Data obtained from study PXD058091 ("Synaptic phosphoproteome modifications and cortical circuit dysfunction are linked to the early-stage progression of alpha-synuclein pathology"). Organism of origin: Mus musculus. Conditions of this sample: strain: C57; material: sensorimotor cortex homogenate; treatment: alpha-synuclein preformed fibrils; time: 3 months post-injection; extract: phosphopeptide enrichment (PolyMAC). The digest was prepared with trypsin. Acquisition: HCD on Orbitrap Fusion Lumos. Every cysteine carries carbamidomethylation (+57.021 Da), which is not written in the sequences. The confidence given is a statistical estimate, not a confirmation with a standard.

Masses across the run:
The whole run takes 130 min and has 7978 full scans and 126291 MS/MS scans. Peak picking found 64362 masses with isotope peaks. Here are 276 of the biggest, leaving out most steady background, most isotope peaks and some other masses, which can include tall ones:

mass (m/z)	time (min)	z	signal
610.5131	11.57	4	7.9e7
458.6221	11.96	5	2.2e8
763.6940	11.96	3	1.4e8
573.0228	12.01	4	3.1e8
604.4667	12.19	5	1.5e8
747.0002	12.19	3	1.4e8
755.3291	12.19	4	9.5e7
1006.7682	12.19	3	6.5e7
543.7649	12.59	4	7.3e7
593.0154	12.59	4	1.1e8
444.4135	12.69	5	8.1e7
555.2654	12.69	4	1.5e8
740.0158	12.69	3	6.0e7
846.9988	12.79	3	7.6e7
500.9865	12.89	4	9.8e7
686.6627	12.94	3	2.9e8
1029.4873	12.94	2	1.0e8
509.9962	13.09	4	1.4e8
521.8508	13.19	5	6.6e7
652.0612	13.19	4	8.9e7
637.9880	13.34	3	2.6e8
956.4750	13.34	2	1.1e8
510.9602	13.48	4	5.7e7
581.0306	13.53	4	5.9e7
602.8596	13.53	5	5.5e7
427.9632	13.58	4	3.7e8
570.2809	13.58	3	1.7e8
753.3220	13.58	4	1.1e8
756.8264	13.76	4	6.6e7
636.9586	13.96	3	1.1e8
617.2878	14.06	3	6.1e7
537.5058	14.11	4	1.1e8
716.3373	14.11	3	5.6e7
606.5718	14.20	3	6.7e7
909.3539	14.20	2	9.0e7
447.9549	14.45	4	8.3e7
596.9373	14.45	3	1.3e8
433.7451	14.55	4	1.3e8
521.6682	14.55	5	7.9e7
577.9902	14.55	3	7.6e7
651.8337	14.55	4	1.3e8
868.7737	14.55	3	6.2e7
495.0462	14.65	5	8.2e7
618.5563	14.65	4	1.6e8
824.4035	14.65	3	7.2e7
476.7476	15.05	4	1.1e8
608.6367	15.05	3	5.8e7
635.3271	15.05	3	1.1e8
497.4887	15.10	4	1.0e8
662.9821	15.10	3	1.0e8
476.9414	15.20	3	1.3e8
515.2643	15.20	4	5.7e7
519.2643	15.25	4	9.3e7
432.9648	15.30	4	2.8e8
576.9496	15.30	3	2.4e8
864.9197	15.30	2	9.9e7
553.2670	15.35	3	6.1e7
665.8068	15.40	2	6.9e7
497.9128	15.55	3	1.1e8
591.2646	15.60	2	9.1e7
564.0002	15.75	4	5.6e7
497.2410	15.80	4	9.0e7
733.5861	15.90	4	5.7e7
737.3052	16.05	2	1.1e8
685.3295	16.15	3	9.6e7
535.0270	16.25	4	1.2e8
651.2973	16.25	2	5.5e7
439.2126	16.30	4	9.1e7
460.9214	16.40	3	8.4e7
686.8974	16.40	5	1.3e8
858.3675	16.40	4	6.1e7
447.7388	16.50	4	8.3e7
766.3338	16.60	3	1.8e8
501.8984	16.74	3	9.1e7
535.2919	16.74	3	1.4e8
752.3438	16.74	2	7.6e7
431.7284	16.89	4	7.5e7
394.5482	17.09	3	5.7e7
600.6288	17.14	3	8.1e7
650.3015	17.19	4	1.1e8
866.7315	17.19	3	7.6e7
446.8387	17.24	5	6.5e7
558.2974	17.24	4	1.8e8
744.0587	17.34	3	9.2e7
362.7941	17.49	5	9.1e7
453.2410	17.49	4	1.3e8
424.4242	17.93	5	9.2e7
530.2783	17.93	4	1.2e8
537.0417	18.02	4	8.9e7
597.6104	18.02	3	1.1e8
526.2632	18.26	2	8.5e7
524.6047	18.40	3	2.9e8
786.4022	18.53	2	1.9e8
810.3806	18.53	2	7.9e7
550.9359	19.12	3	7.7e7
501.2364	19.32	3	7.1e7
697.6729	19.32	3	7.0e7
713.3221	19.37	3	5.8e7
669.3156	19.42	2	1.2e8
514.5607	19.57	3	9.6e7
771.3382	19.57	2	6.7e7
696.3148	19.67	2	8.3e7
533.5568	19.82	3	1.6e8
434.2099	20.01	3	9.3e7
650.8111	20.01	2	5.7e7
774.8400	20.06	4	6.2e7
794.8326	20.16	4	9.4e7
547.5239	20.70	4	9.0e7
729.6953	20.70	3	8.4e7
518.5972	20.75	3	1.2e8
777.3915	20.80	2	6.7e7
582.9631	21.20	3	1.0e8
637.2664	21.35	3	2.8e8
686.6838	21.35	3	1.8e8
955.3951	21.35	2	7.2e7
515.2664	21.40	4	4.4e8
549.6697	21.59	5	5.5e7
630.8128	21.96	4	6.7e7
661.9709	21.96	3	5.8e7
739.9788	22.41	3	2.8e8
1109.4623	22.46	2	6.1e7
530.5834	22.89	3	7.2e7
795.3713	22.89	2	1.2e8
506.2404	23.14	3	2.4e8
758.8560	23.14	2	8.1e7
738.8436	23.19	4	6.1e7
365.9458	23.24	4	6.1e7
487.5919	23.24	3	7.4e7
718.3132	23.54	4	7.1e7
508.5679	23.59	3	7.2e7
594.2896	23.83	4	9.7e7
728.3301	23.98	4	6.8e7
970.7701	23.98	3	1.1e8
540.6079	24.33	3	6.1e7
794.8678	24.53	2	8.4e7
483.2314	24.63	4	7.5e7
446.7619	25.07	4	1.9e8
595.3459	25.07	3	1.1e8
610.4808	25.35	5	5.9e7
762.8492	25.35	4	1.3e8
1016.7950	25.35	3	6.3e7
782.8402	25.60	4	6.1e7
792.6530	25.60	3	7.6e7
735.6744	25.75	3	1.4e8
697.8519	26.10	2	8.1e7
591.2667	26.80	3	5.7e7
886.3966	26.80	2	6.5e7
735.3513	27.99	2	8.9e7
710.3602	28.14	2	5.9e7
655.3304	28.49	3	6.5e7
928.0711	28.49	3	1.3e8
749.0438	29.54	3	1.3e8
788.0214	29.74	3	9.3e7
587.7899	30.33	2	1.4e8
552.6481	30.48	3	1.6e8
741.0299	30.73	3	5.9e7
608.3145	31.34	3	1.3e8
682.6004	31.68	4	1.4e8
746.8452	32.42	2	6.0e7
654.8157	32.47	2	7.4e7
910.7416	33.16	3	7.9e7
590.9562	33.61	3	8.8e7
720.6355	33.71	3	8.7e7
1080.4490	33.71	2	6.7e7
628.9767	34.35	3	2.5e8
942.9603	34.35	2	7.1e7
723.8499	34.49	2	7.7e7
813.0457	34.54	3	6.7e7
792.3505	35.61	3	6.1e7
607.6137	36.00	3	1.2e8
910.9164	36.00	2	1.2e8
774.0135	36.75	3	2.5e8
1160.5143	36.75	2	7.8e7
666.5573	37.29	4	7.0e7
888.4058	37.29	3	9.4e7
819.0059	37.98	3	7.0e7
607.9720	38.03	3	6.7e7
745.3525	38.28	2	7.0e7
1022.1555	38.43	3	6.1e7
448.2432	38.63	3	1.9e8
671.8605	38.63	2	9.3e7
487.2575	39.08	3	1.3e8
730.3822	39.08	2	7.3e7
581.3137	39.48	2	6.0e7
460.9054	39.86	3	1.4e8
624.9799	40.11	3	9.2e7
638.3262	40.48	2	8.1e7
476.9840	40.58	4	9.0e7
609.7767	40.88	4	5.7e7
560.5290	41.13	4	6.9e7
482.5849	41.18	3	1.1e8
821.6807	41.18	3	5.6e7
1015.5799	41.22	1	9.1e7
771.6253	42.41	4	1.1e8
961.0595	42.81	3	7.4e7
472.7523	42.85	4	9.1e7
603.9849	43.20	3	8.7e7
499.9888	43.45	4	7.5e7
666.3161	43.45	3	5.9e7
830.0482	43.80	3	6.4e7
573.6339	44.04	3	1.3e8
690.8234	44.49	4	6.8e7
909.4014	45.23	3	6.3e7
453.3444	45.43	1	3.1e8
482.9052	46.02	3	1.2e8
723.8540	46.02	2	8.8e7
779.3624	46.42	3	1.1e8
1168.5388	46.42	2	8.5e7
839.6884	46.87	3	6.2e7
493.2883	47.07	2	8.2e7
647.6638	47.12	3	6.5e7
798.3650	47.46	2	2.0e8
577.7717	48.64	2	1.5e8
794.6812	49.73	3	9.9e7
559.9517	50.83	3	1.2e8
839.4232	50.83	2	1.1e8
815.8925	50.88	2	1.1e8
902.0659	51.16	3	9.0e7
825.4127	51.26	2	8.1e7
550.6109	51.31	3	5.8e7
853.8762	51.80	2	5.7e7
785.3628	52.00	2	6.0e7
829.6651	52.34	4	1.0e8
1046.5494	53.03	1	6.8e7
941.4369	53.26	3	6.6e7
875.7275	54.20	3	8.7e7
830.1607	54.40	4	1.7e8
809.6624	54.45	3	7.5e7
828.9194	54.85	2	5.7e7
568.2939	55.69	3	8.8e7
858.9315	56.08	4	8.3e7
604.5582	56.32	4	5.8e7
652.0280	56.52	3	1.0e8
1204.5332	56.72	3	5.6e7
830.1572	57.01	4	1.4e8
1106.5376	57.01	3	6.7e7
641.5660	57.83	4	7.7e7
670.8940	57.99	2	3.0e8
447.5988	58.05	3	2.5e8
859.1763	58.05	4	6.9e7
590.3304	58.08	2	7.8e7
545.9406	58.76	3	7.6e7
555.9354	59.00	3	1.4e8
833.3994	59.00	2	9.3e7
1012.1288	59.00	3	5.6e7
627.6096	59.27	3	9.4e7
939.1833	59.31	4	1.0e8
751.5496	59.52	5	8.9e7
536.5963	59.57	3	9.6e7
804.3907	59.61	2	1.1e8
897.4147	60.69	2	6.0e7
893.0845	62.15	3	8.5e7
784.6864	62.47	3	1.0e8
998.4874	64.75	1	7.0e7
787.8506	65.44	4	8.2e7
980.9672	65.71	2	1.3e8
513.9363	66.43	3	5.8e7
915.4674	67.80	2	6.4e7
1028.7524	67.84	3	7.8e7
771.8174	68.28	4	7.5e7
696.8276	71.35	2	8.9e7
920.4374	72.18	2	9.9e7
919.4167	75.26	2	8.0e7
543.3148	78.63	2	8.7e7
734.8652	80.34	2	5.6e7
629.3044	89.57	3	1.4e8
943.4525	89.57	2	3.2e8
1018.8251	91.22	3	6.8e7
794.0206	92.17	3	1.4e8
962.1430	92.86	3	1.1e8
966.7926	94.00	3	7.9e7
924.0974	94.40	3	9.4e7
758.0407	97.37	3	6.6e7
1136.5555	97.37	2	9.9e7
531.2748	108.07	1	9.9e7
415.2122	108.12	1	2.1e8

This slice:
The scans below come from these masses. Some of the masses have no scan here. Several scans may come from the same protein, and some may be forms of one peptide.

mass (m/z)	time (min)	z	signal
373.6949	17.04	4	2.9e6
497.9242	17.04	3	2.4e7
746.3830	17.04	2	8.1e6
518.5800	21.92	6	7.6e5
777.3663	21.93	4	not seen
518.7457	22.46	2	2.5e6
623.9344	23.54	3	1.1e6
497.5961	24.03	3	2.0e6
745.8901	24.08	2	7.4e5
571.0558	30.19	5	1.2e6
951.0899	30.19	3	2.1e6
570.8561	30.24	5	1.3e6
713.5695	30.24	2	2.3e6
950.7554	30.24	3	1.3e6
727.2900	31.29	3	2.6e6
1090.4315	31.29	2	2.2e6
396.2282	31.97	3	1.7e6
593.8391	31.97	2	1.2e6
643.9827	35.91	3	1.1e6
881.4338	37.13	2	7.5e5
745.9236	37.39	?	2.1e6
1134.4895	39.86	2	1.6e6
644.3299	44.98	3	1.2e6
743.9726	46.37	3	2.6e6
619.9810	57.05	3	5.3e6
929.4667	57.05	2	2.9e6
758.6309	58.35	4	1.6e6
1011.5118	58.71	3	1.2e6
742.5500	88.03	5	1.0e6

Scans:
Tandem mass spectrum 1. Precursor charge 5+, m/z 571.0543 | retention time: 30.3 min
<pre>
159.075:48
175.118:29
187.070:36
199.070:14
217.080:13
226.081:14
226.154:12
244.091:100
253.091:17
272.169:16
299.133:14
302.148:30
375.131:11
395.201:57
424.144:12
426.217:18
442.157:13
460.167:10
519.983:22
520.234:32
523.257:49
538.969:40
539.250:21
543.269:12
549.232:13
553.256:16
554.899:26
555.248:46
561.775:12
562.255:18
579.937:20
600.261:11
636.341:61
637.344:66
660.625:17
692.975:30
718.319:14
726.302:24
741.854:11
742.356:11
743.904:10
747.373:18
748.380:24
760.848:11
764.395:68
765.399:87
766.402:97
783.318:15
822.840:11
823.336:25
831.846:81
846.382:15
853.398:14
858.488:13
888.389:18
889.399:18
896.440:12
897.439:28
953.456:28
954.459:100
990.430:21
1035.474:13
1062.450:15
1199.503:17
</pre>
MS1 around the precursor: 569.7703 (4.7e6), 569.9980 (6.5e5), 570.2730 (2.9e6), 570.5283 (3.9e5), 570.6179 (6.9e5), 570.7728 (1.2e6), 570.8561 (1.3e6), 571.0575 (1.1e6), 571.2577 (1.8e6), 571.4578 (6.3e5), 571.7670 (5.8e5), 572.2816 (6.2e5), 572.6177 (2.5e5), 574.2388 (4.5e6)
Proposed peptide: ENSEVNTPGFLPNHDHSEQYEHNR at M+1
Est. probability: 50%
Next best: ENSEVN[+0.9840]TPGFLPNHDHSEQYEHNR 50%
Deamidation and a 13C precursor both add about 1 Da.
Protein: Zinc transporter ZIP10 (Slc39a10, Q6P5F6)
Fragment assignments under the best match: {"y1": 175.118, "b2-18": 226.081, "b2": 244.091, "int. PGF": 302.148, "y3": 426.217, "b4-18": 442.157, "b4": 460.167, "y13^3": 554.899, "y9^2": 600.261, "y16^3": 660.625, "y17^3": 692.975, "y5": 718.319, "y11^2": 726.302, "y12^2": 783.318, "y13-18^2": 822.840, "y13-17^2": 823.336, "y13^2": 831.846, "y6": 846.382, "y14^2": 888.389, "y16^2": 990.430, "y8": 1062.450, "y9": 1199.503}

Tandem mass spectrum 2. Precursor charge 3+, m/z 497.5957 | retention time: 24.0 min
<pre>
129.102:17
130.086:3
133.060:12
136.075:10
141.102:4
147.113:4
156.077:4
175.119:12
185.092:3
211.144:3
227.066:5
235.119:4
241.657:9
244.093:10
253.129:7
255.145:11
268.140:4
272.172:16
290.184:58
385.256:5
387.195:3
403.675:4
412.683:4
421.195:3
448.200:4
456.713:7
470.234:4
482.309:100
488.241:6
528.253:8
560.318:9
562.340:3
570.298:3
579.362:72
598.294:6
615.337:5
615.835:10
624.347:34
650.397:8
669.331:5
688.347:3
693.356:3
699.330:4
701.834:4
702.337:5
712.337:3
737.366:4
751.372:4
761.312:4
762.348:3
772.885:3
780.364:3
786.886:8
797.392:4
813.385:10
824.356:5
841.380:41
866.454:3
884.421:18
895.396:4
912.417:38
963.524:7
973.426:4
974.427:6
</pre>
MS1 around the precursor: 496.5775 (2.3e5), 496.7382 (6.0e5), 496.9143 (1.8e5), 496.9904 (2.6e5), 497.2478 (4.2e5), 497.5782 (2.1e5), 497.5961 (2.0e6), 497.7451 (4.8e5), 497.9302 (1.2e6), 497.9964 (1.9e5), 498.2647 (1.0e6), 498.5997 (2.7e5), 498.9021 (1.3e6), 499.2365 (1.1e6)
Proposed peptide: DQQRPSEAPPIPR
Est. probability: 99%
Next best: none found
Protein: Ras and Rab interactor 1 (Rin1, Q921Q7)
Fragment assignments: {"y1": 175.119, "int. PS": 185.092, "int. PI": 211.144, "b2-17": 227.066, "y4^2": 241.657, "b2": 244.093, "y2-17": 255.145, "y2": 272.172, "y5^2": 290.184, "y3": 385.256, "b7-17^2": 412.683, "b7^2": 421.195, "b8-17^2": 448.200, "b8^2": 456.713, "int. RPSE": 470.234, "y4": 482.309, "b4": 528.253, "y10^2": 560.318, "y5-17": 562.340, "y5": 579.362, "y11-18^2": 615.337, "y11-17^2": 615.835, "y11^2": 624.347, "y6": 650.397, "b6": 712.337, "a7": 813.385, "b7-17": 824.356, "b7": 841.380, "a8": 884.421, "b8-17": 895.396, "b8": 912.417, "y9": 963.524}

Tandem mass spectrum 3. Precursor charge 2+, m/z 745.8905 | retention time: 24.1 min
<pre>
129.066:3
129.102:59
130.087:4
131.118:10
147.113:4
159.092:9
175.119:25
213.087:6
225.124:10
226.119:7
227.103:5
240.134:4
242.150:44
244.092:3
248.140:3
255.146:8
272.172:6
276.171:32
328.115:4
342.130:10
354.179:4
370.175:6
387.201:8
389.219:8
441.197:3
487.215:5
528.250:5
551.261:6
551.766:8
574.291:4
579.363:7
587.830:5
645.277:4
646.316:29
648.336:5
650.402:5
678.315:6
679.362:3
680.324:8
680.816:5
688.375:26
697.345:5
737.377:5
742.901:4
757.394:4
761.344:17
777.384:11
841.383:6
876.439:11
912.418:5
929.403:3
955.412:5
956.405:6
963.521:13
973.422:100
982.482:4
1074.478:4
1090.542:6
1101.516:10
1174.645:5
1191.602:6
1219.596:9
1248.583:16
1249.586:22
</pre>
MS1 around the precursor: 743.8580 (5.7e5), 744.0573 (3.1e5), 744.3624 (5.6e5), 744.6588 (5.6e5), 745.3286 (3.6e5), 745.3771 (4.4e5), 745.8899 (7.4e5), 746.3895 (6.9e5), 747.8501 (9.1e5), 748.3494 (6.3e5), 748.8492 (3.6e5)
The same neutral mass as scan 2, at another charge and at about the same time. Shared peaks include scan 2's b4, b7, b8, y1, y2, y5, y6 and y9.
Proposed peptide: DQQRPSEAPPIPR
Est. probability: 99%
Next best: none found
Protein: Ras and Rab interactor 1 (Rin1, Q921Q7)
Fragment assignments: {"y1": 175.119, "b2": 244.092, "y2-17": 255.146, "y2": 272.172, "b4": 528.250, "y5": 579.363, "y6": 650.402, "y12-18^2": 679.362, "y12^2": 688.375, "precursor-17^2": 737.377, "b7": 841.383, "b8": 912.418, "y9": 963.521, "b11": 1219.596}
Probably co-isolated: IQFKPDDGTTPDR, 2+, precursor 745.37. Ions: b2 242.150, y3 387.201, b3 389.219, y6 646.316, y7 761.344, y9 973.422, y10 1101.516, y11 1248.583

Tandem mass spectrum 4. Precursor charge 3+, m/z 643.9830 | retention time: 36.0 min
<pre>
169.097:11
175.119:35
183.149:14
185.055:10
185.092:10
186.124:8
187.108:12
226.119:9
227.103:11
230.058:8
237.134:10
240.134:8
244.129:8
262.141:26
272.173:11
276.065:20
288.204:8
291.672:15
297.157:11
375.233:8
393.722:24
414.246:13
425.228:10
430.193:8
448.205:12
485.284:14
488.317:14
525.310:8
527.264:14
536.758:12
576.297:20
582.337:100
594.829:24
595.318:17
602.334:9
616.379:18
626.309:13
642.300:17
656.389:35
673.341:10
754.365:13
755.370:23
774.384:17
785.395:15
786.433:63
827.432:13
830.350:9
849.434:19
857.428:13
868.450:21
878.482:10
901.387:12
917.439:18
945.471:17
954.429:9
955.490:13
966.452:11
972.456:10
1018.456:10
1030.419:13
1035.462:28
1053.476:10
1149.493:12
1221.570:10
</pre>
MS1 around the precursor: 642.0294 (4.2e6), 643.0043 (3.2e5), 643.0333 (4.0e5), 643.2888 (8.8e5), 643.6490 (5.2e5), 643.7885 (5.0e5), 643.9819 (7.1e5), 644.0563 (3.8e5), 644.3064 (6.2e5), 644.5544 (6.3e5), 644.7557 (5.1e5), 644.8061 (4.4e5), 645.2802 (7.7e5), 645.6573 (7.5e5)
Proposed peptide: CDPEKEAAELPIKADDK at M+1
Est. probability: 99%
Next best: none found
Protein: Zinc transporter ZIP10 (Slc39a10, Q6P5F6)
Fragment assignments: {"y2-18": 244.129, "y2": 262.141, "b2": 276.065, "y7^2": 393.722, "y4-18": 430.193, "y4": 448.205, "y5": 576.297, "y7": 786.433, "y15^2": 827.432, "b7": 830.350, "b8": 901.387, "b9": 1030.419}

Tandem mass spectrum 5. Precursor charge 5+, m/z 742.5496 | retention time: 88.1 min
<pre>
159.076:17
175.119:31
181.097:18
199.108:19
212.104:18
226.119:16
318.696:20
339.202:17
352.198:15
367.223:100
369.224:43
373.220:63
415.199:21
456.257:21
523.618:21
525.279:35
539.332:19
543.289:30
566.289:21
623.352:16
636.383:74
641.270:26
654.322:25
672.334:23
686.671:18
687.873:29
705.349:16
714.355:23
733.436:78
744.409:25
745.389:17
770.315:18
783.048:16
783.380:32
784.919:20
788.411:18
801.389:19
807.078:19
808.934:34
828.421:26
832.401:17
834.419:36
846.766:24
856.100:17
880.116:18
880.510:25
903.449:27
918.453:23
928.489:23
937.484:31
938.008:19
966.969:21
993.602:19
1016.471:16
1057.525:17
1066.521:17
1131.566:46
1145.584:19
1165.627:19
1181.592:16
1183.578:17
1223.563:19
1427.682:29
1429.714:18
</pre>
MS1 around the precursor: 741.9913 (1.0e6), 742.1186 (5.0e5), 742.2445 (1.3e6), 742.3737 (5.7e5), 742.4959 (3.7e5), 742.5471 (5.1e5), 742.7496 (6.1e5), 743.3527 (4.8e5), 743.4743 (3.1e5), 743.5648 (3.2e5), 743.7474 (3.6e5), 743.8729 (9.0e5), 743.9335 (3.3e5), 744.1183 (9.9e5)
Proposed peptide: LLRPSLAELHDELEKEPFEDGFANGEEST[+79.9663]PTR at M+2
Est. probability: 75%
Next best: LLRPSLAELHDELEKEPFEDGFAN[+0.9840]GEES[+79.9663]TPTR at M+1 15%
Protein: Solute carrier family 12 member 2 (Slc12a2, P55012)
Fragment assignments under the best match: {"y1": 175.119, "y3": 373.220, "y4-98": 456.257, "y5-98": 543.289, "b11^2": 623.352, "y5": 641.270, "y6-98": 672.334, "b12^2": 687.873, "b13^2": 744.409, "y6": 770.315, "y7-98": 801.389, "b21^3": 807.078, "b14^2": 808.934, "b22^3": 856.100, "b8": 880.510, "b16-18^2": 928.489, "b9": 993.602, "b20^2": 1181.592}

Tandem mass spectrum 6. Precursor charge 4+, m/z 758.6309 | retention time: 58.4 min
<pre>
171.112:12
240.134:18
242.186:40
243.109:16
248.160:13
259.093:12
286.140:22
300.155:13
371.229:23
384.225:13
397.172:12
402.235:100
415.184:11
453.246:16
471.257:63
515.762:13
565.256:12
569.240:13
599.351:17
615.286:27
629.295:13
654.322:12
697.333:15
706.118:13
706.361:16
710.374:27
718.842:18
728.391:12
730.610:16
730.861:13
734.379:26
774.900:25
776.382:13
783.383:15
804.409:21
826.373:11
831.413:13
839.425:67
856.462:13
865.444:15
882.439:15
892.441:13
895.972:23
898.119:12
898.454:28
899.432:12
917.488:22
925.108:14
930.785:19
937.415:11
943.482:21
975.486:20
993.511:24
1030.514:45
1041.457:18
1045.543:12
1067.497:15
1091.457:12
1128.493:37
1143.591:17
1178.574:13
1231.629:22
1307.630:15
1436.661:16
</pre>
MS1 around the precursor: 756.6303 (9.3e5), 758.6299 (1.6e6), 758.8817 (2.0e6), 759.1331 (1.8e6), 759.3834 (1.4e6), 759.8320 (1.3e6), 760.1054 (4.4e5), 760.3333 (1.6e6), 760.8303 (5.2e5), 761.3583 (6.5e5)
Proposed peptide: LKEGLDISHLQGQEELLSSQEKS[+79.9663]PGTK
Est. probability: 98%
Next best: none found
Protein: Solute carrier family 12 member 2 (Slc12a2, P55012)
Fragment assignments: {"int. GL": 171.112, "b2": 242.186, "y2": 248.160, "int. EE": 259.093, "int. GLD": 286.140, "int. EGL": 300.155, "b3": 371.229, "y4-18": 384.225, "y4": 402.235, "int. EGLD": 415.184, "y5-98": 471.257, "y10-98^2": 515.762, "y5": 569.240, "y6-98": 599.351, "y6": 697.333, "b13^2": 710.374, "y7-98": 728.391, "b14^2": 774.900, "y7": 826.373, "b15^2": 839.425, "b8": 856.462, "b16^2": 895.972, "y16^2": 899.432, "y25^3": 930.785, "y8-17": 937.415, "y9-98": 943.482, "y10-98": 1030.514, "y9": 1041.457, "y10": 1128.493, "y11-98": 1143.591}

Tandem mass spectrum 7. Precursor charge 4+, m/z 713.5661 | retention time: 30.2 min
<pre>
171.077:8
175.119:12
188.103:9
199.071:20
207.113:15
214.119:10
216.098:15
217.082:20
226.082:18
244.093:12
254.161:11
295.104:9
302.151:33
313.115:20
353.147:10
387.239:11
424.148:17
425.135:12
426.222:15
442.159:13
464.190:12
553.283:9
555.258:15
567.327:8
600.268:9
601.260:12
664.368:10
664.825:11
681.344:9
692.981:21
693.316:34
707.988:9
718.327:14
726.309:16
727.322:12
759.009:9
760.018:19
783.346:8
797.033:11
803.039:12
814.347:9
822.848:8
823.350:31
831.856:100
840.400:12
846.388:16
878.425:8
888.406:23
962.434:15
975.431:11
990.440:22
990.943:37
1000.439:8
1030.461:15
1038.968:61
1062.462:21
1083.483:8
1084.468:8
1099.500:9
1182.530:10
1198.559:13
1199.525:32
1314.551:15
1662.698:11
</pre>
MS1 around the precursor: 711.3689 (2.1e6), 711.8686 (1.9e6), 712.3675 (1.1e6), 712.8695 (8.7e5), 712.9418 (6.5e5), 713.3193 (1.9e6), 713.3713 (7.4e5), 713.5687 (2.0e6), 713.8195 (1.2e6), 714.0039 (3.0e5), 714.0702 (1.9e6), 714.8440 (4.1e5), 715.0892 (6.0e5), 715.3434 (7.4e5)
Proposed peptide: ENSEVNTPGFLPNHDHSEQYEHNR at M+1
Est. probability: 60%
Next best: ENSEVN[+0.9840]TPGFLPNHDHSEQYEHNR 35%
Deamidation and a 13C precursor both add about 1 Da.
Protein: Zinc transporter ZIP10 (Slc39a10, Q6P5F6)
Fragment assignments under the best match: {"y1": 175.119, "int. SE-18": 199.071, "int. VN": 214.119, "a2": 216.098, "int. SE": 217.082, "b2-18": 226.082, "b2": 244.093, "int. PGF": 302.151, "b3-18": 313.115, "y3": 426.222, "b4-18": 442.159, "int. PNHD": 464.190, "y9^2": 600.268, "y17^3": 692.981, "y17^3 isotope": 693.316, "y5": 718.327, "y11^2": 726.309, "y13-18^2": 822.848, "y13-17^2": 823.350, "y13^2": 831.856, "y6": 846.388, "y14^2": 888.406, "y7": 975.431, "y16^2": 990.440, "y16^2 isotope": 990.943, "y17-17^2": 1030.461, "y17^2": 1038.968, "y8": 1062.462, "y9": 1199.525, "y10": 1314.551, "y13": 1662.698}

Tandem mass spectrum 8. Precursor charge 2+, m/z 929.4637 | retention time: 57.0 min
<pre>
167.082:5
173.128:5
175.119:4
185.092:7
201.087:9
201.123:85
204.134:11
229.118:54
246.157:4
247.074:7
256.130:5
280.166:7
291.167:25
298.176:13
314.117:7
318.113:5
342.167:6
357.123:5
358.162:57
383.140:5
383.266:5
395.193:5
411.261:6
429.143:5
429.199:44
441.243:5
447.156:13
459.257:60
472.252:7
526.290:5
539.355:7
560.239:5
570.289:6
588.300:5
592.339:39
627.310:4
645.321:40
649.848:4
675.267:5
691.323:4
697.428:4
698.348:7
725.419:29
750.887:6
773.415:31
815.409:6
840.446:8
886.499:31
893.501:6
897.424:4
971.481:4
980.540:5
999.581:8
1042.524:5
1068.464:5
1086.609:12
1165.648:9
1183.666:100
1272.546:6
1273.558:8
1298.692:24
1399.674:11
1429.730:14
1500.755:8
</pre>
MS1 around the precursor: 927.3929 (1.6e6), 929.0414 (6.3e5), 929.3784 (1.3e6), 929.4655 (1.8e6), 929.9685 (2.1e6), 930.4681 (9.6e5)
Proposed peptide: DIEAMDPSILKGEPASGK
Est. probability: 90%
Next best: none found
Protein: Vesicle-fusing ATPase (Nsf, P46460)
Fragment assignments: {"int. PS-18": 167.082, "int. PS": 185.092, "int. EA": 201.087, "a2": 201.123, "y2": 204.134, "b2": 229.118, "int. MD": 247.074, "int. PAS": 256.130, "int. PSI-18": 280.166, "y3": 291.167, "int. PSI": 298.176, "int. AMD": 318.113, "b3": 358.162, "int. PSIL": 411.261, "b4": 429.199, "y5-18": 441.243, "int. EAMD": 447.156, "y5": 459.257, "int. PSILK": 539.355, "b5": 560.239, "y6-18": 570.289, "y6": 588.300, "y12^2": 592.339, "y7-18": 627.310, "y7": 645.321, "y13^2": 649.848, "b6": 675.267, "y15^2": 750.887, "y8": 773.415, "y16^2": 815.409, "y9": 886.499, "y10": 999.581, "y11": 1086.609, "y12-18": 1165.648, "y12": 1183.666, "y13": 1298.692, "b13": 1399.674, "y14": 1429.730, "y15": 1500.755}

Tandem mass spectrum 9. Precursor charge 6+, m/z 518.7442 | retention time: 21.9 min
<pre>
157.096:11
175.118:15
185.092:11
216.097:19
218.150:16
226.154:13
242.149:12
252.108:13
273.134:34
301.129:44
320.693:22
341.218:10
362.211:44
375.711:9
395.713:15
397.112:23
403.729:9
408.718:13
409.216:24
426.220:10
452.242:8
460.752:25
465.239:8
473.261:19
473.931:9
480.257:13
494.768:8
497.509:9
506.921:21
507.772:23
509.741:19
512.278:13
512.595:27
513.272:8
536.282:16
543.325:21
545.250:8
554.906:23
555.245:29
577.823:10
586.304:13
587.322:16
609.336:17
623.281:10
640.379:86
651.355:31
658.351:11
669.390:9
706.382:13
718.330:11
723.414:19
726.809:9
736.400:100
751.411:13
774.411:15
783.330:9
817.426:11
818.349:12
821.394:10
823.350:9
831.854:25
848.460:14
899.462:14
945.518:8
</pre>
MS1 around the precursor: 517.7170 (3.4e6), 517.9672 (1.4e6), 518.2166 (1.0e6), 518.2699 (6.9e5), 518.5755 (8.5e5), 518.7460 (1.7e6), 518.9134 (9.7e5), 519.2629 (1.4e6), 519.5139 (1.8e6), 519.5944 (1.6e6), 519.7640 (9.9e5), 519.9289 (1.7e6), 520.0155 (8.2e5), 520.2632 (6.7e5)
Proposed peptide: KKENSEVNTPGFLPNHDHSEQYEHNR at M+1
Est. probability: 40%
Next best: KKENSEVN[+0.9840]TPGFLPNHDHSEQYEHNR 15%; KKEN[+0.9840]SEVNTPGFLPNHDHSEQYEHNR 10%
Deamidation and a 13C precursor both add about 1 Da.
Protein: Zinc transporter ZIP10 (Slc39a10, Q6P5F6), if the peptide is right
Fragment assignments under the best match: {"y1": 175.118, "y3": 426.220, "b8^2": 465.239, "y13^3": 554.906, "y13^3 isotope": 555.245, "b5": 587.322, "y5": 718.330, "y12^2": 783.330, "y13-17^2": 823.350, "y13^2": 831.854}

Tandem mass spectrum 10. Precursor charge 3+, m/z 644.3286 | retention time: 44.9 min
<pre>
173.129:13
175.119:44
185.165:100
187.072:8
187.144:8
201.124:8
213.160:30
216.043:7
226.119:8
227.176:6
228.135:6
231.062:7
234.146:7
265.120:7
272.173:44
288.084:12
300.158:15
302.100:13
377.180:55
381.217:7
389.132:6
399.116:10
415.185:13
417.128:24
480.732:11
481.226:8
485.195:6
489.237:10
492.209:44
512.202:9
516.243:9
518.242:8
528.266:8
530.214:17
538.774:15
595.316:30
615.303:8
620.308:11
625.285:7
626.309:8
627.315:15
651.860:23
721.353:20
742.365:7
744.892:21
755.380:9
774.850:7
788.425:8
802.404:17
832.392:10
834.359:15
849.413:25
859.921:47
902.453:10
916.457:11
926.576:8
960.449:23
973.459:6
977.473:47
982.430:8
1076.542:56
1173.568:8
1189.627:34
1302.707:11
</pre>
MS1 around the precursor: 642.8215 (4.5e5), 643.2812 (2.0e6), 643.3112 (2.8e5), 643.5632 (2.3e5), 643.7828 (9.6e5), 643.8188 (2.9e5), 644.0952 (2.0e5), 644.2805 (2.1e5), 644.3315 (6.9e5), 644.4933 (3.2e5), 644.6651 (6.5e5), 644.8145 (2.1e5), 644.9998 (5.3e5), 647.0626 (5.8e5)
Proposed peptide: VLDDGELLVQQTKN[+0.9840]SDR
Est. probability: 99%
Next best: none found
Protein: Vesicle-fusing ATPase (Nsf, P46460)
Fragment assignments: {"y1": 175.119, "a2": 185.165, "int. GE": 187.072, "b2": 213.160, "int. LL": 227.176, "int. VQ": 228.135, "int. DD": 231.062, "int. DDG": 288.084, "int. GEL": 300.158, "int. DGE": 302.100, "y3": 377.180, "int. DGEL": 415.185, "int. DDGE": 417.128, "y8^2": 489.237, "y4": 492.209, "y9^2": 538.774, "y10^2": 595.316, "y5": 620.308, "y11^2": 651.860, "y6": 721.353, "b7": 742.365, "y13^2": 744.892, "y14^2": 802.404, "y7-17": 832.392, "y7": 849.413, "y15^2": 859.921, "y16^2": 916.457, "y8-17": 960.449, "y8": 977.473, "y9": 1076.542, "y10": 1189.627, "y11": 1302.707}

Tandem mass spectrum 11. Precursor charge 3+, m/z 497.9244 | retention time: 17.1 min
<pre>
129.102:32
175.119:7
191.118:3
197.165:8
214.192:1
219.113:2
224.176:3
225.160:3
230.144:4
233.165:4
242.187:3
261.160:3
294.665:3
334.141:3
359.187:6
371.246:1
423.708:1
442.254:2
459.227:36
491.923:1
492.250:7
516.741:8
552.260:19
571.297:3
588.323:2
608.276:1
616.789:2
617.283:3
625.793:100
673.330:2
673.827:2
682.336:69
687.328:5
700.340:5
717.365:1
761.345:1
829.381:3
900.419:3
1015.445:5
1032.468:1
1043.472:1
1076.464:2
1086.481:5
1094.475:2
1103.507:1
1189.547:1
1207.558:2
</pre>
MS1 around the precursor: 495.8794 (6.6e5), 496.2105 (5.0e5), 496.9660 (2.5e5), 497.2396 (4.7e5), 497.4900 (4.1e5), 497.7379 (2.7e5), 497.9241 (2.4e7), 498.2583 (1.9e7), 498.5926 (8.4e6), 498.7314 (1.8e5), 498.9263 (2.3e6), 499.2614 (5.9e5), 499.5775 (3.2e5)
Proposed peptide: KLFADAEEEQRR
Est. probability: 99%
Next best: none found
Protein: Vesicle-fusing ATPase (Nsf, P46460)
Fragment assignments: {"y1": 175.119, "int. FA-28": 191.118, "a2": 214.192, "int. FA": 219.113, "b2-18": 224.176, "b2-17": 225.160, "y3^2": 230.144, "int. LF-28": 233.165, "b2": 242.187, "int. LF": 261.160, "y4^2": 294.665, "int. FAD": 334.141, "y5^2": 359.187, "b3-18": 371.246, "y6^2": 423.708, "y3-17": 442.254, "y7^2": 459.227, "precursor-18^3": 491.923, "precursor-17^3": 492.250, "y8^2": 516.741, "y9^2": 552.260, "y4-17": 571.297, "y4": 588.323, "y10-18^2": 616.789, "y10-17^2": 617.283, "y10^2": 625.793, "y11-18^2": 673.330, "y11-17^2": 673.827, "y11^2": 682.336, "y5-17": 700.340, "y5": 717.365, "y6-17": 829.381, "y7-17": 900.419, "y8-17": 1015.445, "y8": 1032.468, "y9-17": 1086.481, "y9": 1103.507}

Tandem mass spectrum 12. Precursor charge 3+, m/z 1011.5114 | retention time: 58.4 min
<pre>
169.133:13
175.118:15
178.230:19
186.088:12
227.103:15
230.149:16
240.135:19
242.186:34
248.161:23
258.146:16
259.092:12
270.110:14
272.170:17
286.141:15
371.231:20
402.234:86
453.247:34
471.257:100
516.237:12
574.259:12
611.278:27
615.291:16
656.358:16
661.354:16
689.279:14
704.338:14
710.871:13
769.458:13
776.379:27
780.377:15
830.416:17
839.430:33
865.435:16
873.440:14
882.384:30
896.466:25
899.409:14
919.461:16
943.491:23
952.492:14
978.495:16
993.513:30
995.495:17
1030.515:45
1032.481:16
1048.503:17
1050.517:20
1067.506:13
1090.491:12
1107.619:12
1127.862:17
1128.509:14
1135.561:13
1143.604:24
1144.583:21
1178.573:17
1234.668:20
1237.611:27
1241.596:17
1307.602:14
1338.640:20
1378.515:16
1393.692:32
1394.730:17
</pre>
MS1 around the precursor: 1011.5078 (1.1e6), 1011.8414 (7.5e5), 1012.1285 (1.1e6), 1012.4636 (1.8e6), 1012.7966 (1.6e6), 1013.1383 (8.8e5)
Proposed peptide: LKEGLDISHLQGQEELLSSQEKS[+79.9663]PGTK at M+1
Est. probability: 85%
Next best: none found
Protein: Solute carrier family 12 member 2 (Slc12a2, P55012)
Fragment assignments: {"int. QG": 186.088, "y2-18": 230.149, "int. KE-18": 240.135, "b2": 242.186, "y2": 248.161, "int. KE": 258.146, "int. EE": 259.092, "int. GLD": 286.141, "b3": 371.231, "y4": 402.234, "y5-98": 471.257, "b6": 656.358, "b7": 769.458, "b15-18^2": 830.416, "b15^2": 839.430, "y16^2": 899.409, "y9-98": 943.491, "b17^2": 952.492, "precursor-98^3": 978.495, "y10-98": 1030.515, "y10": 1128.509, "y11-98": 1143.604, "b11": 1234.668, "y11": 1241.596}

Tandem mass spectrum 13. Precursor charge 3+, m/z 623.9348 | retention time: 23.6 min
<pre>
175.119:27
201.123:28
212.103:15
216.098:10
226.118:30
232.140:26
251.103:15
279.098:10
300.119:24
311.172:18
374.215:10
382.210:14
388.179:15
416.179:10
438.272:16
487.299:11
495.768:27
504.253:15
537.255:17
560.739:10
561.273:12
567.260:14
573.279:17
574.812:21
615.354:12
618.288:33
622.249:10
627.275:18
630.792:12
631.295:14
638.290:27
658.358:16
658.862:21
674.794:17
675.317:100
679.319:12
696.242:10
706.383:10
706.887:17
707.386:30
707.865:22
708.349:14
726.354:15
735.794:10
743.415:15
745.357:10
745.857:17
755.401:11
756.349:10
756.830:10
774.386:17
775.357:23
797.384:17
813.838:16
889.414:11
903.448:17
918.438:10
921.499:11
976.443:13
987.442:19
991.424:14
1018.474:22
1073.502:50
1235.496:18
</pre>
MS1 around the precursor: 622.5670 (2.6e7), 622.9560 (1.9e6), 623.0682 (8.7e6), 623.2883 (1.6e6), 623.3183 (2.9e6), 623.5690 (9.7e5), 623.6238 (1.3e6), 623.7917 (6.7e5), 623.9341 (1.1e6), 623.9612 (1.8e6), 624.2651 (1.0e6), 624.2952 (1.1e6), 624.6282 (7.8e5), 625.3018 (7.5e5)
Proposed peptide: DKDYLDESEHANYDR
Est. probability: 99%
Next best: none found
Protein: Anoctamin-3 (Ano3, A2AHL1)
Fragment assignments: {"y1": 175.119, "b2-18": 226.118, "y6^2": 388.179, "y9^2": 560.739, "y4": 567.260, "y5": 638.290, "y11^2": 674.794, "y6": 775.357, "y13^2": 813.838, "y8": 991.424, "y10": 1235.496}

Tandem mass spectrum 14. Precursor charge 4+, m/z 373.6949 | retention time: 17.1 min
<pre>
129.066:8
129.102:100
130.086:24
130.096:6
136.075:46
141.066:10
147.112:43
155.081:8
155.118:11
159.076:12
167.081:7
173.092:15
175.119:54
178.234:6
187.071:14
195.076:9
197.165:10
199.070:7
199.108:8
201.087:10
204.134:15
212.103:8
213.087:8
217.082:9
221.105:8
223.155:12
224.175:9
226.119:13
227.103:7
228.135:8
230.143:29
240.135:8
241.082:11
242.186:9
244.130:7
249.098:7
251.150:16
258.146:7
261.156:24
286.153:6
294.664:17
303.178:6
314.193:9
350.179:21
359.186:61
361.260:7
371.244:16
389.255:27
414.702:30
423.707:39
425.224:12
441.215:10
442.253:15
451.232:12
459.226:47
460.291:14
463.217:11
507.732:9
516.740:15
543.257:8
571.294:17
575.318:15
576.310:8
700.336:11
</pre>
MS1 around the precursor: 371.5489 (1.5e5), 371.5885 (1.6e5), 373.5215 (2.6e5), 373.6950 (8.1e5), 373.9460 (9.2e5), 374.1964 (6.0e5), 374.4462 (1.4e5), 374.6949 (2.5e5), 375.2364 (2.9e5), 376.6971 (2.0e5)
The same neutral mass as scan 11, in a different charge state and at about the same time. The peaks in common include that scan's b2, y1, y3^2, y4^2, y5^2, y6^2, y7^2 and y8^2.
Proposed peptide: KLFADAEEEQRR
Est. probability: 99%
Next best: none found
Protein: Vesicle-fusing ATPase (Nsf, P46460)
Fragment assignments: {"int. AD-28": 159.076, "int. AE-28": 173.092, "y1": 175.119, "int. AD": 187.071, "int. AE": 201.087, "b2-18": 224.175, "y3^2": 230.143, "b2": 242.186, "y4-17^2": 286.153, "y4^2": 294.664, "y2-17": 314.193, "y5-18^2": 350.179, "y5^2": 359.186, "a3": 361.260, "b3-18": 371.244, "b3": 389.255, "y6-18^2": 414.702, "y6^2": 423.707, "y3-17": 442.253, "y7^2": 459.226, "b4": 460.291, "y8-18^2": 507.732, "y8^2": 516.740, "y9-18^2": 543.257, "y4-17": 571.294, "b5": 575.318, "y5-17": 700.336}

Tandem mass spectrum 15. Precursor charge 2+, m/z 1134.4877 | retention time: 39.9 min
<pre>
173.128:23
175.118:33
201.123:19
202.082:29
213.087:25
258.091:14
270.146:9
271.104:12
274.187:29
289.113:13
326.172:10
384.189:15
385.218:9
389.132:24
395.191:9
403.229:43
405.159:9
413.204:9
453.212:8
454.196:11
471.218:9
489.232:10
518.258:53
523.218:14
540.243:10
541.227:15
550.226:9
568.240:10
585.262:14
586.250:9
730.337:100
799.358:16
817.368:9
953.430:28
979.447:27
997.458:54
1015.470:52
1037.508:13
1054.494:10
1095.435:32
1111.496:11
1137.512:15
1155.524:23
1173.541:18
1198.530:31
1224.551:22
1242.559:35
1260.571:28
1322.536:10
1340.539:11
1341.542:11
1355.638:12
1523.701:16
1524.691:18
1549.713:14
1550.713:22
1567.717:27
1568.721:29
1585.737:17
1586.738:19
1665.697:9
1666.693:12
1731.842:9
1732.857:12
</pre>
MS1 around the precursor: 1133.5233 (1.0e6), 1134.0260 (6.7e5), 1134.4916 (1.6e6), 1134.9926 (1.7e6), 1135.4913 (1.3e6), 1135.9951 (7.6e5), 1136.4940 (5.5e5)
Proposed peptide: SLSNSNPDISGTPTS[+79.9663]PDDEVR
Est. probability: 60%
Next best: SLSNSNPDISGTPT[+79.9663]SPDDEVR 20%; SLSNSNPDIS[+79.9663]GTPTSPDDEVR 15%
The peaks do not settle the modification site.
Protein: Dedicator of cytokinesis protein 7 (Dock7, Q8R1A4)
Fragment assignments under the best match: {"a2": 173.128, "y1": 175.118, "b2": 201.123, "int. SN": 202.082, "int. PD": 213.087, "b3-18": 270.146, "int. SNS-18": 271.104, "y2": 274.187, "int. SNS": 289.113, "int. PDI": 326.172, "b4-18": 384.189, "y3-18": 385.218, "y3": 403.229, "int. PDIS": 413.204, "b5-18": 471.218, "b5": 489.232, "y4": 518.258, "b6-18": 585.262, "b6-17": 586.250, "y6": 730.337, "y7-98": 799.358, "b10-18": 997.458, "b10": 1015.470, "y9": 1095.435, "b12-18": 1155.524, "b12": 1173.541, "y12-98": 1242.559, "y12-18": 1322.536, "y12": 1340.539, "y12 isotope": 1341.542, "y13-98": 1355.638, "y15-98": 1567.717, "y15-98 isotope": 1568.721, "y15": 1665.697, "y15 isotope": 1666.693}

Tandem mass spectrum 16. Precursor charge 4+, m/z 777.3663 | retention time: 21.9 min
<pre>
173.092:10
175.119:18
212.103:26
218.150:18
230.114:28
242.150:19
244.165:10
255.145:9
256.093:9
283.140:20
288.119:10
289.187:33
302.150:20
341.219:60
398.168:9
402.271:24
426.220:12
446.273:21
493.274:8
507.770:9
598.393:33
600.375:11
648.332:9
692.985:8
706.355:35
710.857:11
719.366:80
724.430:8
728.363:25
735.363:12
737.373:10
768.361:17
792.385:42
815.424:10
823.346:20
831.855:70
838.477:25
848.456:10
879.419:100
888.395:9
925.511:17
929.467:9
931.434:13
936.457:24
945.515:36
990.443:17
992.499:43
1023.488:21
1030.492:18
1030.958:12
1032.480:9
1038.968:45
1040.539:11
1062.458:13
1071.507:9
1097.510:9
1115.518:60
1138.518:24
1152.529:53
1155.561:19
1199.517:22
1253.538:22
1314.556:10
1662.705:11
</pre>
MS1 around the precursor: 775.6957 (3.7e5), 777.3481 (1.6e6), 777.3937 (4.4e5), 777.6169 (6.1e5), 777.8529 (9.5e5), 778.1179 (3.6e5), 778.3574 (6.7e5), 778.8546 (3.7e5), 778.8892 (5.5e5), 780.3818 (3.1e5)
Proposed peptide: KKENSEVNTPGFLPNHDHSEQYEHNR
Est. probability: 90%
Next best: none found
Protein: Zinc transporter ZIP10 (Slc39a10, Q6P5F6)
Fragment assignments: {"y1": 175.119, "y3": 426.220, "y17^3": 692.985, "b7": 815.424, "y13-17^2": 823.346, "y13^2": 831.855, "y14^2": 888.395, "b8": 929.467, "y16^2": 990.443, "y17^2": 1038.968, "y8": 1062.458, "y9": 1199.517, "y10": 1314.556, "y13": 1662.705}

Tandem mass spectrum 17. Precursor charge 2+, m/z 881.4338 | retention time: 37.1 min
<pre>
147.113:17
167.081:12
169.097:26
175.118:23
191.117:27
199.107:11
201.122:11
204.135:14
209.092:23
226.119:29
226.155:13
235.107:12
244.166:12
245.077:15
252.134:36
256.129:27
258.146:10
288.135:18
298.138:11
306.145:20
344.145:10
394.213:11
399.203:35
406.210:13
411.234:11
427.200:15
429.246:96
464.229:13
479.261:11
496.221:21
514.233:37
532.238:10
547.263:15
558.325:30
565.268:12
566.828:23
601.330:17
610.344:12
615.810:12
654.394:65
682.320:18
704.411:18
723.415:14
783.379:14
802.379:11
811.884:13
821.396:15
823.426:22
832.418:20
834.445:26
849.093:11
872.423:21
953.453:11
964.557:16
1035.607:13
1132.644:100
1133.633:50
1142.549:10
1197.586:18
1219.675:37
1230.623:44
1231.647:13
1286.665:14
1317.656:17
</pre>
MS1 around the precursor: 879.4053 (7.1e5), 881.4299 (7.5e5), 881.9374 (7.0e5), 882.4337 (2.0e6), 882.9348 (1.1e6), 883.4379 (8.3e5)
Proposed peptide: EPAFSPALQS[+79.9663]PKPQGK
Est. probability: 99%
Next best: none found
Protein: Isoform 3 of Echinoderm microtubule-associated protein-like 1 (Eml1, Q05BC3-3)
Fragment assignments: {"y1": 147.113, "int. PA": 169.097, "a2": 199.107, "y2": 204.135, "b2-18": 209.092, "int. PQ": 226.119, "int. PK": 226.155, "int. FS": 235.107, "int. SPA": 256.129, "int. AFS-18": 288.135, "b3": 298.138, "int. AFS": 306.145, "y4-18": 411.234, "b4-18": 427.200, "y4": 429.246, "b5-18": 514.233, "b5": 532.238, "y11-98^2": 566.828, "y12-98^2": 610.344, "y11^2": 615.810, "y6": 654.394, "b7-18": 682.320, "y7-98": 723.415, "y7": 821.396, "precursor-18^2": 872.423, "y9-98": 964.557, "y11-98": 1132.644, "y12-98": 1219.675, "y11": 1230.623, "y12": 1317.656}

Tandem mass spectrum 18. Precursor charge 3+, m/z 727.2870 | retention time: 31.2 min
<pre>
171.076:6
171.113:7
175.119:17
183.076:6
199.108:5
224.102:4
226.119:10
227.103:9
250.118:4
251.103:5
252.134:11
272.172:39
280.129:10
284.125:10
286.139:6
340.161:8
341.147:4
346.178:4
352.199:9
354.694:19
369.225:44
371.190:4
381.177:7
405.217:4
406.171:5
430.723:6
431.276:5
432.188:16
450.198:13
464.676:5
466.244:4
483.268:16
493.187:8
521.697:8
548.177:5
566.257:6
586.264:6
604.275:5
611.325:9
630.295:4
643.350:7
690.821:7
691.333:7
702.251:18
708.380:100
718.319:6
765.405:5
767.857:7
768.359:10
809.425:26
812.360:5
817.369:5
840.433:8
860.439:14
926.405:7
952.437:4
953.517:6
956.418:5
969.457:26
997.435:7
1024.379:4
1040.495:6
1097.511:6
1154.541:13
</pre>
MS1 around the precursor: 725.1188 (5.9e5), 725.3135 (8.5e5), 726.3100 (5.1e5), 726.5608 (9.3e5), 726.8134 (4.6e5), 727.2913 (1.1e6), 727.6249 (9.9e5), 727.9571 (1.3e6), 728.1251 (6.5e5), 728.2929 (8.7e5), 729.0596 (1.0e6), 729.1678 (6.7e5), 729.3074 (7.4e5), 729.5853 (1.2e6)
Proposed peptide: [+42.0106]-AS[+79.9663]PTS[+79.9663]PGPEGGACTPQNPPR
Est. probability: 95%
Next best: none found
Protein: Isoform 2 of Ankyrin-2 (Ank2, Q8C8R3-2)
Fragment assignments: {"int. PT-28": 171.113, "y1": 175.119, "b2-98": 183.076, "int. PT": 199.108, "int. PQ": 226.119, "int. PE": 227.103, "int. PGP": 252.134, "y2": 272.172, "b3-98": 280.129, "int. GPE": 284.125, "int. PQN": 340.161, "int. GPEG": 341.147, "y6-17^2": 346.178, "y3-17": 352.199, "y6^2": 354.694, "y3": 369.225, "b4-98": 381.177, "y7^2": 405.217, "y4-17": 466.244, "y4": 483.268, "b5-98": 548.177, "y5": 611.325, "y13^2": 690.821, "b7-98": 702.251, "y6": 708.380, "y15^2": 767.857, "y15^2 isotope": 768.359, "y7": 809.425, "y8-17": 952.437, "y8": 969.457, "y9": 1040.495, "y10": 1097.511, "y11": 1154.541}

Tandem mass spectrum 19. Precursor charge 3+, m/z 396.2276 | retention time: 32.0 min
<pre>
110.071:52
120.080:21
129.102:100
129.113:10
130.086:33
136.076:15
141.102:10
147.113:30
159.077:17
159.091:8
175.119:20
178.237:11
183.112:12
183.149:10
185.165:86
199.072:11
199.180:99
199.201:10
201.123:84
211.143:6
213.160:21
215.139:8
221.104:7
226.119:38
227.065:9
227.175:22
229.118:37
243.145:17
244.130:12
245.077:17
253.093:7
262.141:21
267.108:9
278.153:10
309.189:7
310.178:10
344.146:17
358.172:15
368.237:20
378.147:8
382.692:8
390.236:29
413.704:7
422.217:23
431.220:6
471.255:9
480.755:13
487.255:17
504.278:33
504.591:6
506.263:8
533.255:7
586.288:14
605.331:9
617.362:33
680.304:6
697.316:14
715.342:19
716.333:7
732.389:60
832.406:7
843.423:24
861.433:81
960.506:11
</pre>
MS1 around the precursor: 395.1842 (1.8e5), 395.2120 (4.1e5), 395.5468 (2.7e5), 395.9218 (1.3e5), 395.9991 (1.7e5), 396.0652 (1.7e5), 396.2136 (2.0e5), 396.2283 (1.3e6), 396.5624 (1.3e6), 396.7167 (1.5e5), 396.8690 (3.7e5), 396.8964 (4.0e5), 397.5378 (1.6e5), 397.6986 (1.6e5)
Proposed peptide: LLVEDLNKDK
Est. probability: 99%
Next best: none found
Protein: Zinc transporter ZIP10 (Slc39a10, Q6P5F6)
Fragment assignments: {"y1-18": 129.102, "y1-17": 130.086, "y1": 147.113, "a2": 199.180, "b2": 227.175, "y2-18": 244.130, "y2": 262.141, "y5^2": 309.189, "int. VED": 344.146, "int. NKD": 358.172, "y3": 390.236, "y7-18^2": 422.217, "y7^2": 431.220, "int. DLNK": 471.255, "y8^2": 480.755, "y4-17": 487.255, "y4": 504.278, "y5": 617.362, "y6": 732.389, "y7-18": 843.423, "y7": 861.433, "y8": 960.506}

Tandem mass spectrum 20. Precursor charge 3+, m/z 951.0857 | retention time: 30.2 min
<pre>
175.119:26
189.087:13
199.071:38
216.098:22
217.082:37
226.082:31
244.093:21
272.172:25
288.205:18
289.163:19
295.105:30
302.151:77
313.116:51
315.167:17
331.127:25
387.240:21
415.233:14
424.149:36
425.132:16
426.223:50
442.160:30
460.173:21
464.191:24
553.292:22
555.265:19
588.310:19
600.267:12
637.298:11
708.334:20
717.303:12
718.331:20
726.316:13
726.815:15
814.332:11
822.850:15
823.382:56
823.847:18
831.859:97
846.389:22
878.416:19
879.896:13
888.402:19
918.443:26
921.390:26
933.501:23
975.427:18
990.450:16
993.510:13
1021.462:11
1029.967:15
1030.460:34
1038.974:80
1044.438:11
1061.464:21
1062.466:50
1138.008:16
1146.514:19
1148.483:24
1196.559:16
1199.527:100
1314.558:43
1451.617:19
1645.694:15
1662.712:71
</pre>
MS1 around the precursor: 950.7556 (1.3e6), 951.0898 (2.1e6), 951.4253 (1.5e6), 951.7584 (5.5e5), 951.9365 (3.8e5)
Proposed peptide: ENSEVNTPGFLPNHDHSEQYEHNR at M+1
Est. probability: 75%
Next best: ENSEVN[+0.9840]TPGFLPNHDHSEQYEHNR 25%
Deamidation and a 13C precursor both add about 1 Da.
Protein: Zinc transporter ZIP10 (Slc39a10, Q6P5F6)
Fragment assignments under the best match: {"y1": 175.119, "int. SE-28": 189.087, "int. SE-18": 199.071, "a2": 216.098, "int. SE": 217.082, "b2-18": 226.082, "b2": 244.093, "y2": 289.163, "int. PGF": 302.151, "b3-18": 313.116, "int. VNT": 315.167, "b3": 331.127, "int. PGFL": 415.233, "y3": 426.223, "b4-18": 442.160, "b4": 460.173, "int. PNHD": 464.191, "y4": 555.265, "y9^2": 600.267, "y11-18^2": 717.303, "y5": 718.331, "y11^2": 726.316, "y11^2 isotope": 726.815, "y13-18^2": 822.850, "y13^2": 831.859, "y6": 846.389, "y14-17^2": 879.896, "y14^2": 888.402, "y7": 975.427, "y16^2": 990.450, "y17-18^2": 1029.967, "y17-17^2": 1030.460, "y17^2": 1038.974, "y8": 1062.466, "y19-17^2": 1138.008, "y19^2": 1146.514, "y9": 1199.527, "y10": 1314.558, "y11": 1451.617, "y13-17": 1645.694, "y13": 1662.712}

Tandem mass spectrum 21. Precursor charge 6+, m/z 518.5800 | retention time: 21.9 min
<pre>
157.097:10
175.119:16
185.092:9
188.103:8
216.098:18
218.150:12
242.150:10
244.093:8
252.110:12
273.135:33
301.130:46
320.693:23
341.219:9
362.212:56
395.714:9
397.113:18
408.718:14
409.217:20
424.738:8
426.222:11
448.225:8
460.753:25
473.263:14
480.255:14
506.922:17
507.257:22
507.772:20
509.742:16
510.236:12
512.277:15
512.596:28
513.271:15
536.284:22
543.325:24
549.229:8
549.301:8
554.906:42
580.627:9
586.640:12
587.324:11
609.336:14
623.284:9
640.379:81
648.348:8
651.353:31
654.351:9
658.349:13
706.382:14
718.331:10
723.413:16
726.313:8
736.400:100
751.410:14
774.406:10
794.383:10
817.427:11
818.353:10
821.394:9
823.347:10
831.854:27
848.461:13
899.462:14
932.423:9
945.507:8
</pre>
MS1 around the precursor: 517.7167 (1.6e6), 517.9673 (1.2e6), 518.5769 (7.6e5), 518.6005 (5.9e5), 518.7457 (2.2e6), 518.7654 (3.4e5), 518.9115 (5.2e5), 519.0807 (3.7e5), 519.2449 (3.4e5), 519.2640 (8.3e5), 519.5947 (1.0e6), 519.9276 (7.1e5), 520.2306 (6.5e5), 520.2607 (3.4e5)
Same neutral mass as scan 16, at another charge and at about the same time. The peaks in common include scan 16's y1, y3 and y13^2.
Proposed peptide: KKENSEVNTPGFLPNHDHSEQYEHNR
Est. probability: 60%
Next best: none found
Protein: Zinc transporter ZIP10 (Slc39a10, Q6P5F6), if the peptide is right
Fragment assignments: {"y1": 175.119, "y3": 426.222, "b9-17^2": 507.257, "y13^3": 554.906, "b5": 587.324, "y5": 718.331, "y11^2": 726.313, "y13-17^2": 823.347, "y13^2": 831.854}

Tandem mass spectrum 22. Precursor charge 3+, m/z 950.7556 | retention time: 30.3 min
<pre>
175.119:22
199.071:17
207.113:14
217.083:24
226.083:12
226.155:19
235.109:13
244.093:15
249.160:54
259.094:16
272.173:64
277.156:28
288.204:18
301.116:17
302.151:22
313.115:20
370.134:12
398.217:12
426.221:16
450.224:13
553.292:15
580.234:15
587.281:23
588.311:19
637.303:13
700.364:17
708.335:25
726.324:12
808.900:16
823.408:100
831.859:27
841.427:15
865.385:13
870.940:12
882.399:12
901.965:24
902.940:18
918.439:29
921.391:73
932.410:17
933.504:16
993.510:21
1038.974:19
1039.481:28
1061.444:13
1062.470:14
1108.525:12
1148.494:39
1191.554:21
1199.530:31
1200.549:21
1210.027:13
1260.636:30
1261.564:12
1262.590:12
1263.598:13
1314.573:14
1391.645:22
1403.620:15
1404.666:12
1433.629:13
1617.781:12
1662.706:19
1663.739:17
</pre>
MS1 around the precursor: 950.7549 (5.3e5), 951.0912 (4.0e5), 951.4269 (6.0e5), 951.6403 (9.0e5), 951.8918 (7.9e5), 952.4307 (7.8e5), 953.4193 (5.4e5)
Compared with scan 16, the neutral mass is about 256.19 Da lighter. The peaks in common include that scan's y1, y3, y8, y9, y13, y13^2 and y17^2.
Proposed peptide: ENSEVNTPGFLPNHDHSEQYEHNR
Est. probability: 90%
Next best: none found
Protein: Zinc transporter ZIP10 (Slc39a10, Q6P5F6)
Fragment assignments: {"y1": 175.119, "b2-18": 226.083, "b2": 244.093, "b3-18": 313.115, "y3": 426.221, "y13^2": 831.859, "y17^2": 1038.974, "y17^2 isotope": 1039.481, "y8": 1062.470, "b20^2": 1148.494, "y9": 1199.530, "y13": 1662.706}

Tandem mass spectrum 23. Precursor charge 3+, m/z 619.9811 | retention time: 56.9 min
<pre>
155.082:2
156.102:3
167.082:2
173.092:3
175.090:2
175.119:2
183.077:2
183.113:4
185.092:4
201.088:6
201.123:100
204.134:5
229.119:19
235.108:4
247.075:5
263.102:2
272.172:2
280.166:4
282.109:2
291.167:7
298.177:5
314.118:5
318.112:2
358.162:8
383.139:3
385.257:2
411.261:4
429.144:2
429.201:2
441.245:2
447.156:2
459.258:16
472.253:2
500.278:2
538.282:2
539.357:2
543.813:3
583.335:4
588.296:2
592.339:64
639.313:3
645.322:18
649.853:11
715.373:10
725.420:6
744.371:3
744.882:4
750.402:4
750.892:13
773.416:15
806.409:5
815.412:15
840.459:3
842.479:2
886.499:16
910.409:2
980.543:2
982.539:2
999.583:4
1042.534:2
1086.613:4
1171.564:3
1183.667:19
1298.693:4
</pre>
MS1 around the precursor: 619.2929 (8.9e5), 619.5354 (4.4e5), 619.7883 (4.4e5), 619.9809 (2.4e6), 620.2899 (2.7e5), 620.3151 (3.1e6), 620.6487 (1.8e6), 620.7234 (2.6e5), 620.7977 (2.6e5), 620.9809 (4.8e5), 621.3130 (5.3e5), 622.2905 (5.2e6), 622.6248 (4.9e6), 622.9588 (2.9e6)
Same neutral mass as scan 8, at another charge and at about the same time. Shared peaks include that scan's y10, y11, y12, y12^2, y13, y13^2, y15^2 and y16^2.
Proposed peptide: DIEAMDPSILKGEPASGK
Est. probability: 99%
Next best: none found
Protein: Vesicle-fusing ATPase (Nsf, P46460)
Fragment assignments: {"int. PS-18": 167.082, "y4-17^2": 173.092, "int. EA-18": 183.077, "int. PS": 185.092, "int. EA": 201.088, "a2": 201.123, "y2": 204.134, "b2": 229.119, "int. MD": 247.075, "int. PSI-18": 280.166, "y3": 291.167, "int. PSI": 298.177, "int. AMD": 318.112, "b3": 358.162, "int. PSIL": 411.261, "b4": 429.201, "y5-18": 441.245, "int. EAMD": 447.156, "y5": 459.258, "int. PSILK": 539.357, "y11^2": 543.813, "y12-18^2": 583.335, "y6": 588.296, "y12^2": 592.339, "y7": 645.322, "y13^2": 649.853, "y14^2": 715.373, "y15^2": 750.892, "y8": 773.416, "y16-18^2": 806.409, "y16^2": 815.412, "y9": 886.499, "y10": 999.583, "y11": 1086.613, "y12": 1183.667, "y13": 1298.693}

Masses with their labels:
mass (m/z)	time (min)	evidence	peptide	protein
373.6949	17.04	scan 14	KLFADAEEEQRR	Nsf
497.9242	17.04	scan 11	KLFADAEEEQRR	Nsf
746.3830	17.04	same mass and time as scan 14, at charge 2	KLFADAEEEQRR	Nsf
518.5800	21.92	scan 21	KKENSEVNTPGFLPNHDHSEQYEHNR (uncertain)	Slc39a10, if the peptide is right
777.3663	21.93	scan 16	KKENSEVNTPGFLPNHDHSEQYEHNR	Slc39a10
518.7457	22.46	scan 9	KKENSEVNTPGFLPNHDHSEQYEHNR at M+1 (only a guess)	Slc39a10, if the peptide is right
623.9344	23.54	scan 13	DKDYLDESEHANYDR	Ano3
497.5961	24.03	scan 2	DQQRPSEAPPIPR	Rin1
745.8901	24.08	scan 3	DQQRPSEAPPIPR	Rin1
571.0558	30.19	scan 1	ENSEVNTPGFLPNHDHSEQYEHNR at M+1 (uncertain)	Slc39a10
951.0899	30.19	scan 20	ENSEVNTPGFLPNHDHSEQYEHNR at M+1 (uncertain)	Slc39a10
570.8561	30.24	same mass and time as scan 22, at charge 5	ENSEVNTPGFLPNHDHSEQYEHNR	Slc39a10
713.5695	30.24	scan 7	ENSEVNTPGFLPNHDHSEQYEHNR at M+1 (uncertain)	Slc39a10
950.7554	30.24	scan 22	ENSEVNTPGFLPNHDHSEQYEHNR	Slc39a10
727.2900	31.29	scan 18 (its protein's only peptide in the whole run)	[+42.0106]-AS[+79.9663]PTS[+79.9663]PGPEGGACTPQNPPR	Ank2 (rests on one peptide)
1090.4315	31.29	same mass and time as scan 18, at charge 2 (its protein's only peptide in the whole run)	[+42.0106]-AS[+79.9663]PTS[+79.9663]PGPEGGACTPQNPPR	Ank2 (rests on one peptide)
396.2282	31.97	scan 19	LLVEDLNKDK	Slc39a10
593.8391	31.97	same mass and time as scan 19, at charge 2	LLVEDLNKDK	Slc39a10
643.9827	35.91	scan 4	CDPEKEAAELPIKADDK at M+1	Slc39a10
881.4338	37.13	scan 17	EPAFSPALQS[+79.9663]PKPQGK	Eml1
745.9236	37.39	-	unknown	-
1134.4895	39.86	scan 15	SLSNSNPDISGTPTS[+79.9663]PDDEVR (site uncertain)	Dock7
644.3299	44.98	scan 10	VLDDGELLVQQTKN[+0.9840]SDR	Nsf
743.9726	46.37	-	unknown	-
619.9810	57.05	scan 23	DIEAMDPSILKGEPASGK	Nsf
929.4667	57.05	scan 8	DIEAMDPSILKGEPASGK	Nsf
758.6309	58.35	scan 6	LKEGLDISHLQGQEELLSSQEKS[+79.9663]PGTK	Slc12a2
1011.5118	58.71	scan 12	LKEGLDISHLQGQEELLSSQEKS[+79.9663]PGTK at M+1	Slc12a2
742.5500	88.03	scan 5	LLRPSLAELHDELEKEPFEDGFANGEEST[+79.9663]PTR at M+2 (modification uncertain)	Slc12a2

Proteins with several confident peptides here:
- Scans 1, 4, 7, 16, 19, 20 and 22: 4 peptides of Zinc transporter ZIP10 (Slc39a10, Q6P5F6). These scans cover residues 153-169, 240-265 and 385-394 of its 833 residues. Scans 9 and 21 may belong here too.
- Scans 5, 6 and 12: 2 peptides of Solute carrier family 12 member 2 (Slc12a2, P55012). These scans cover residues 231-262 and 915-941 of its 1205 residues.
- Scans 8, 10, 11, 14 and 23: 3 peptides of Vesicle-fusing ATPase (Nsf, P46460). These scans cover residues 151-168, 304-315 and 517-533 of its 744 residues.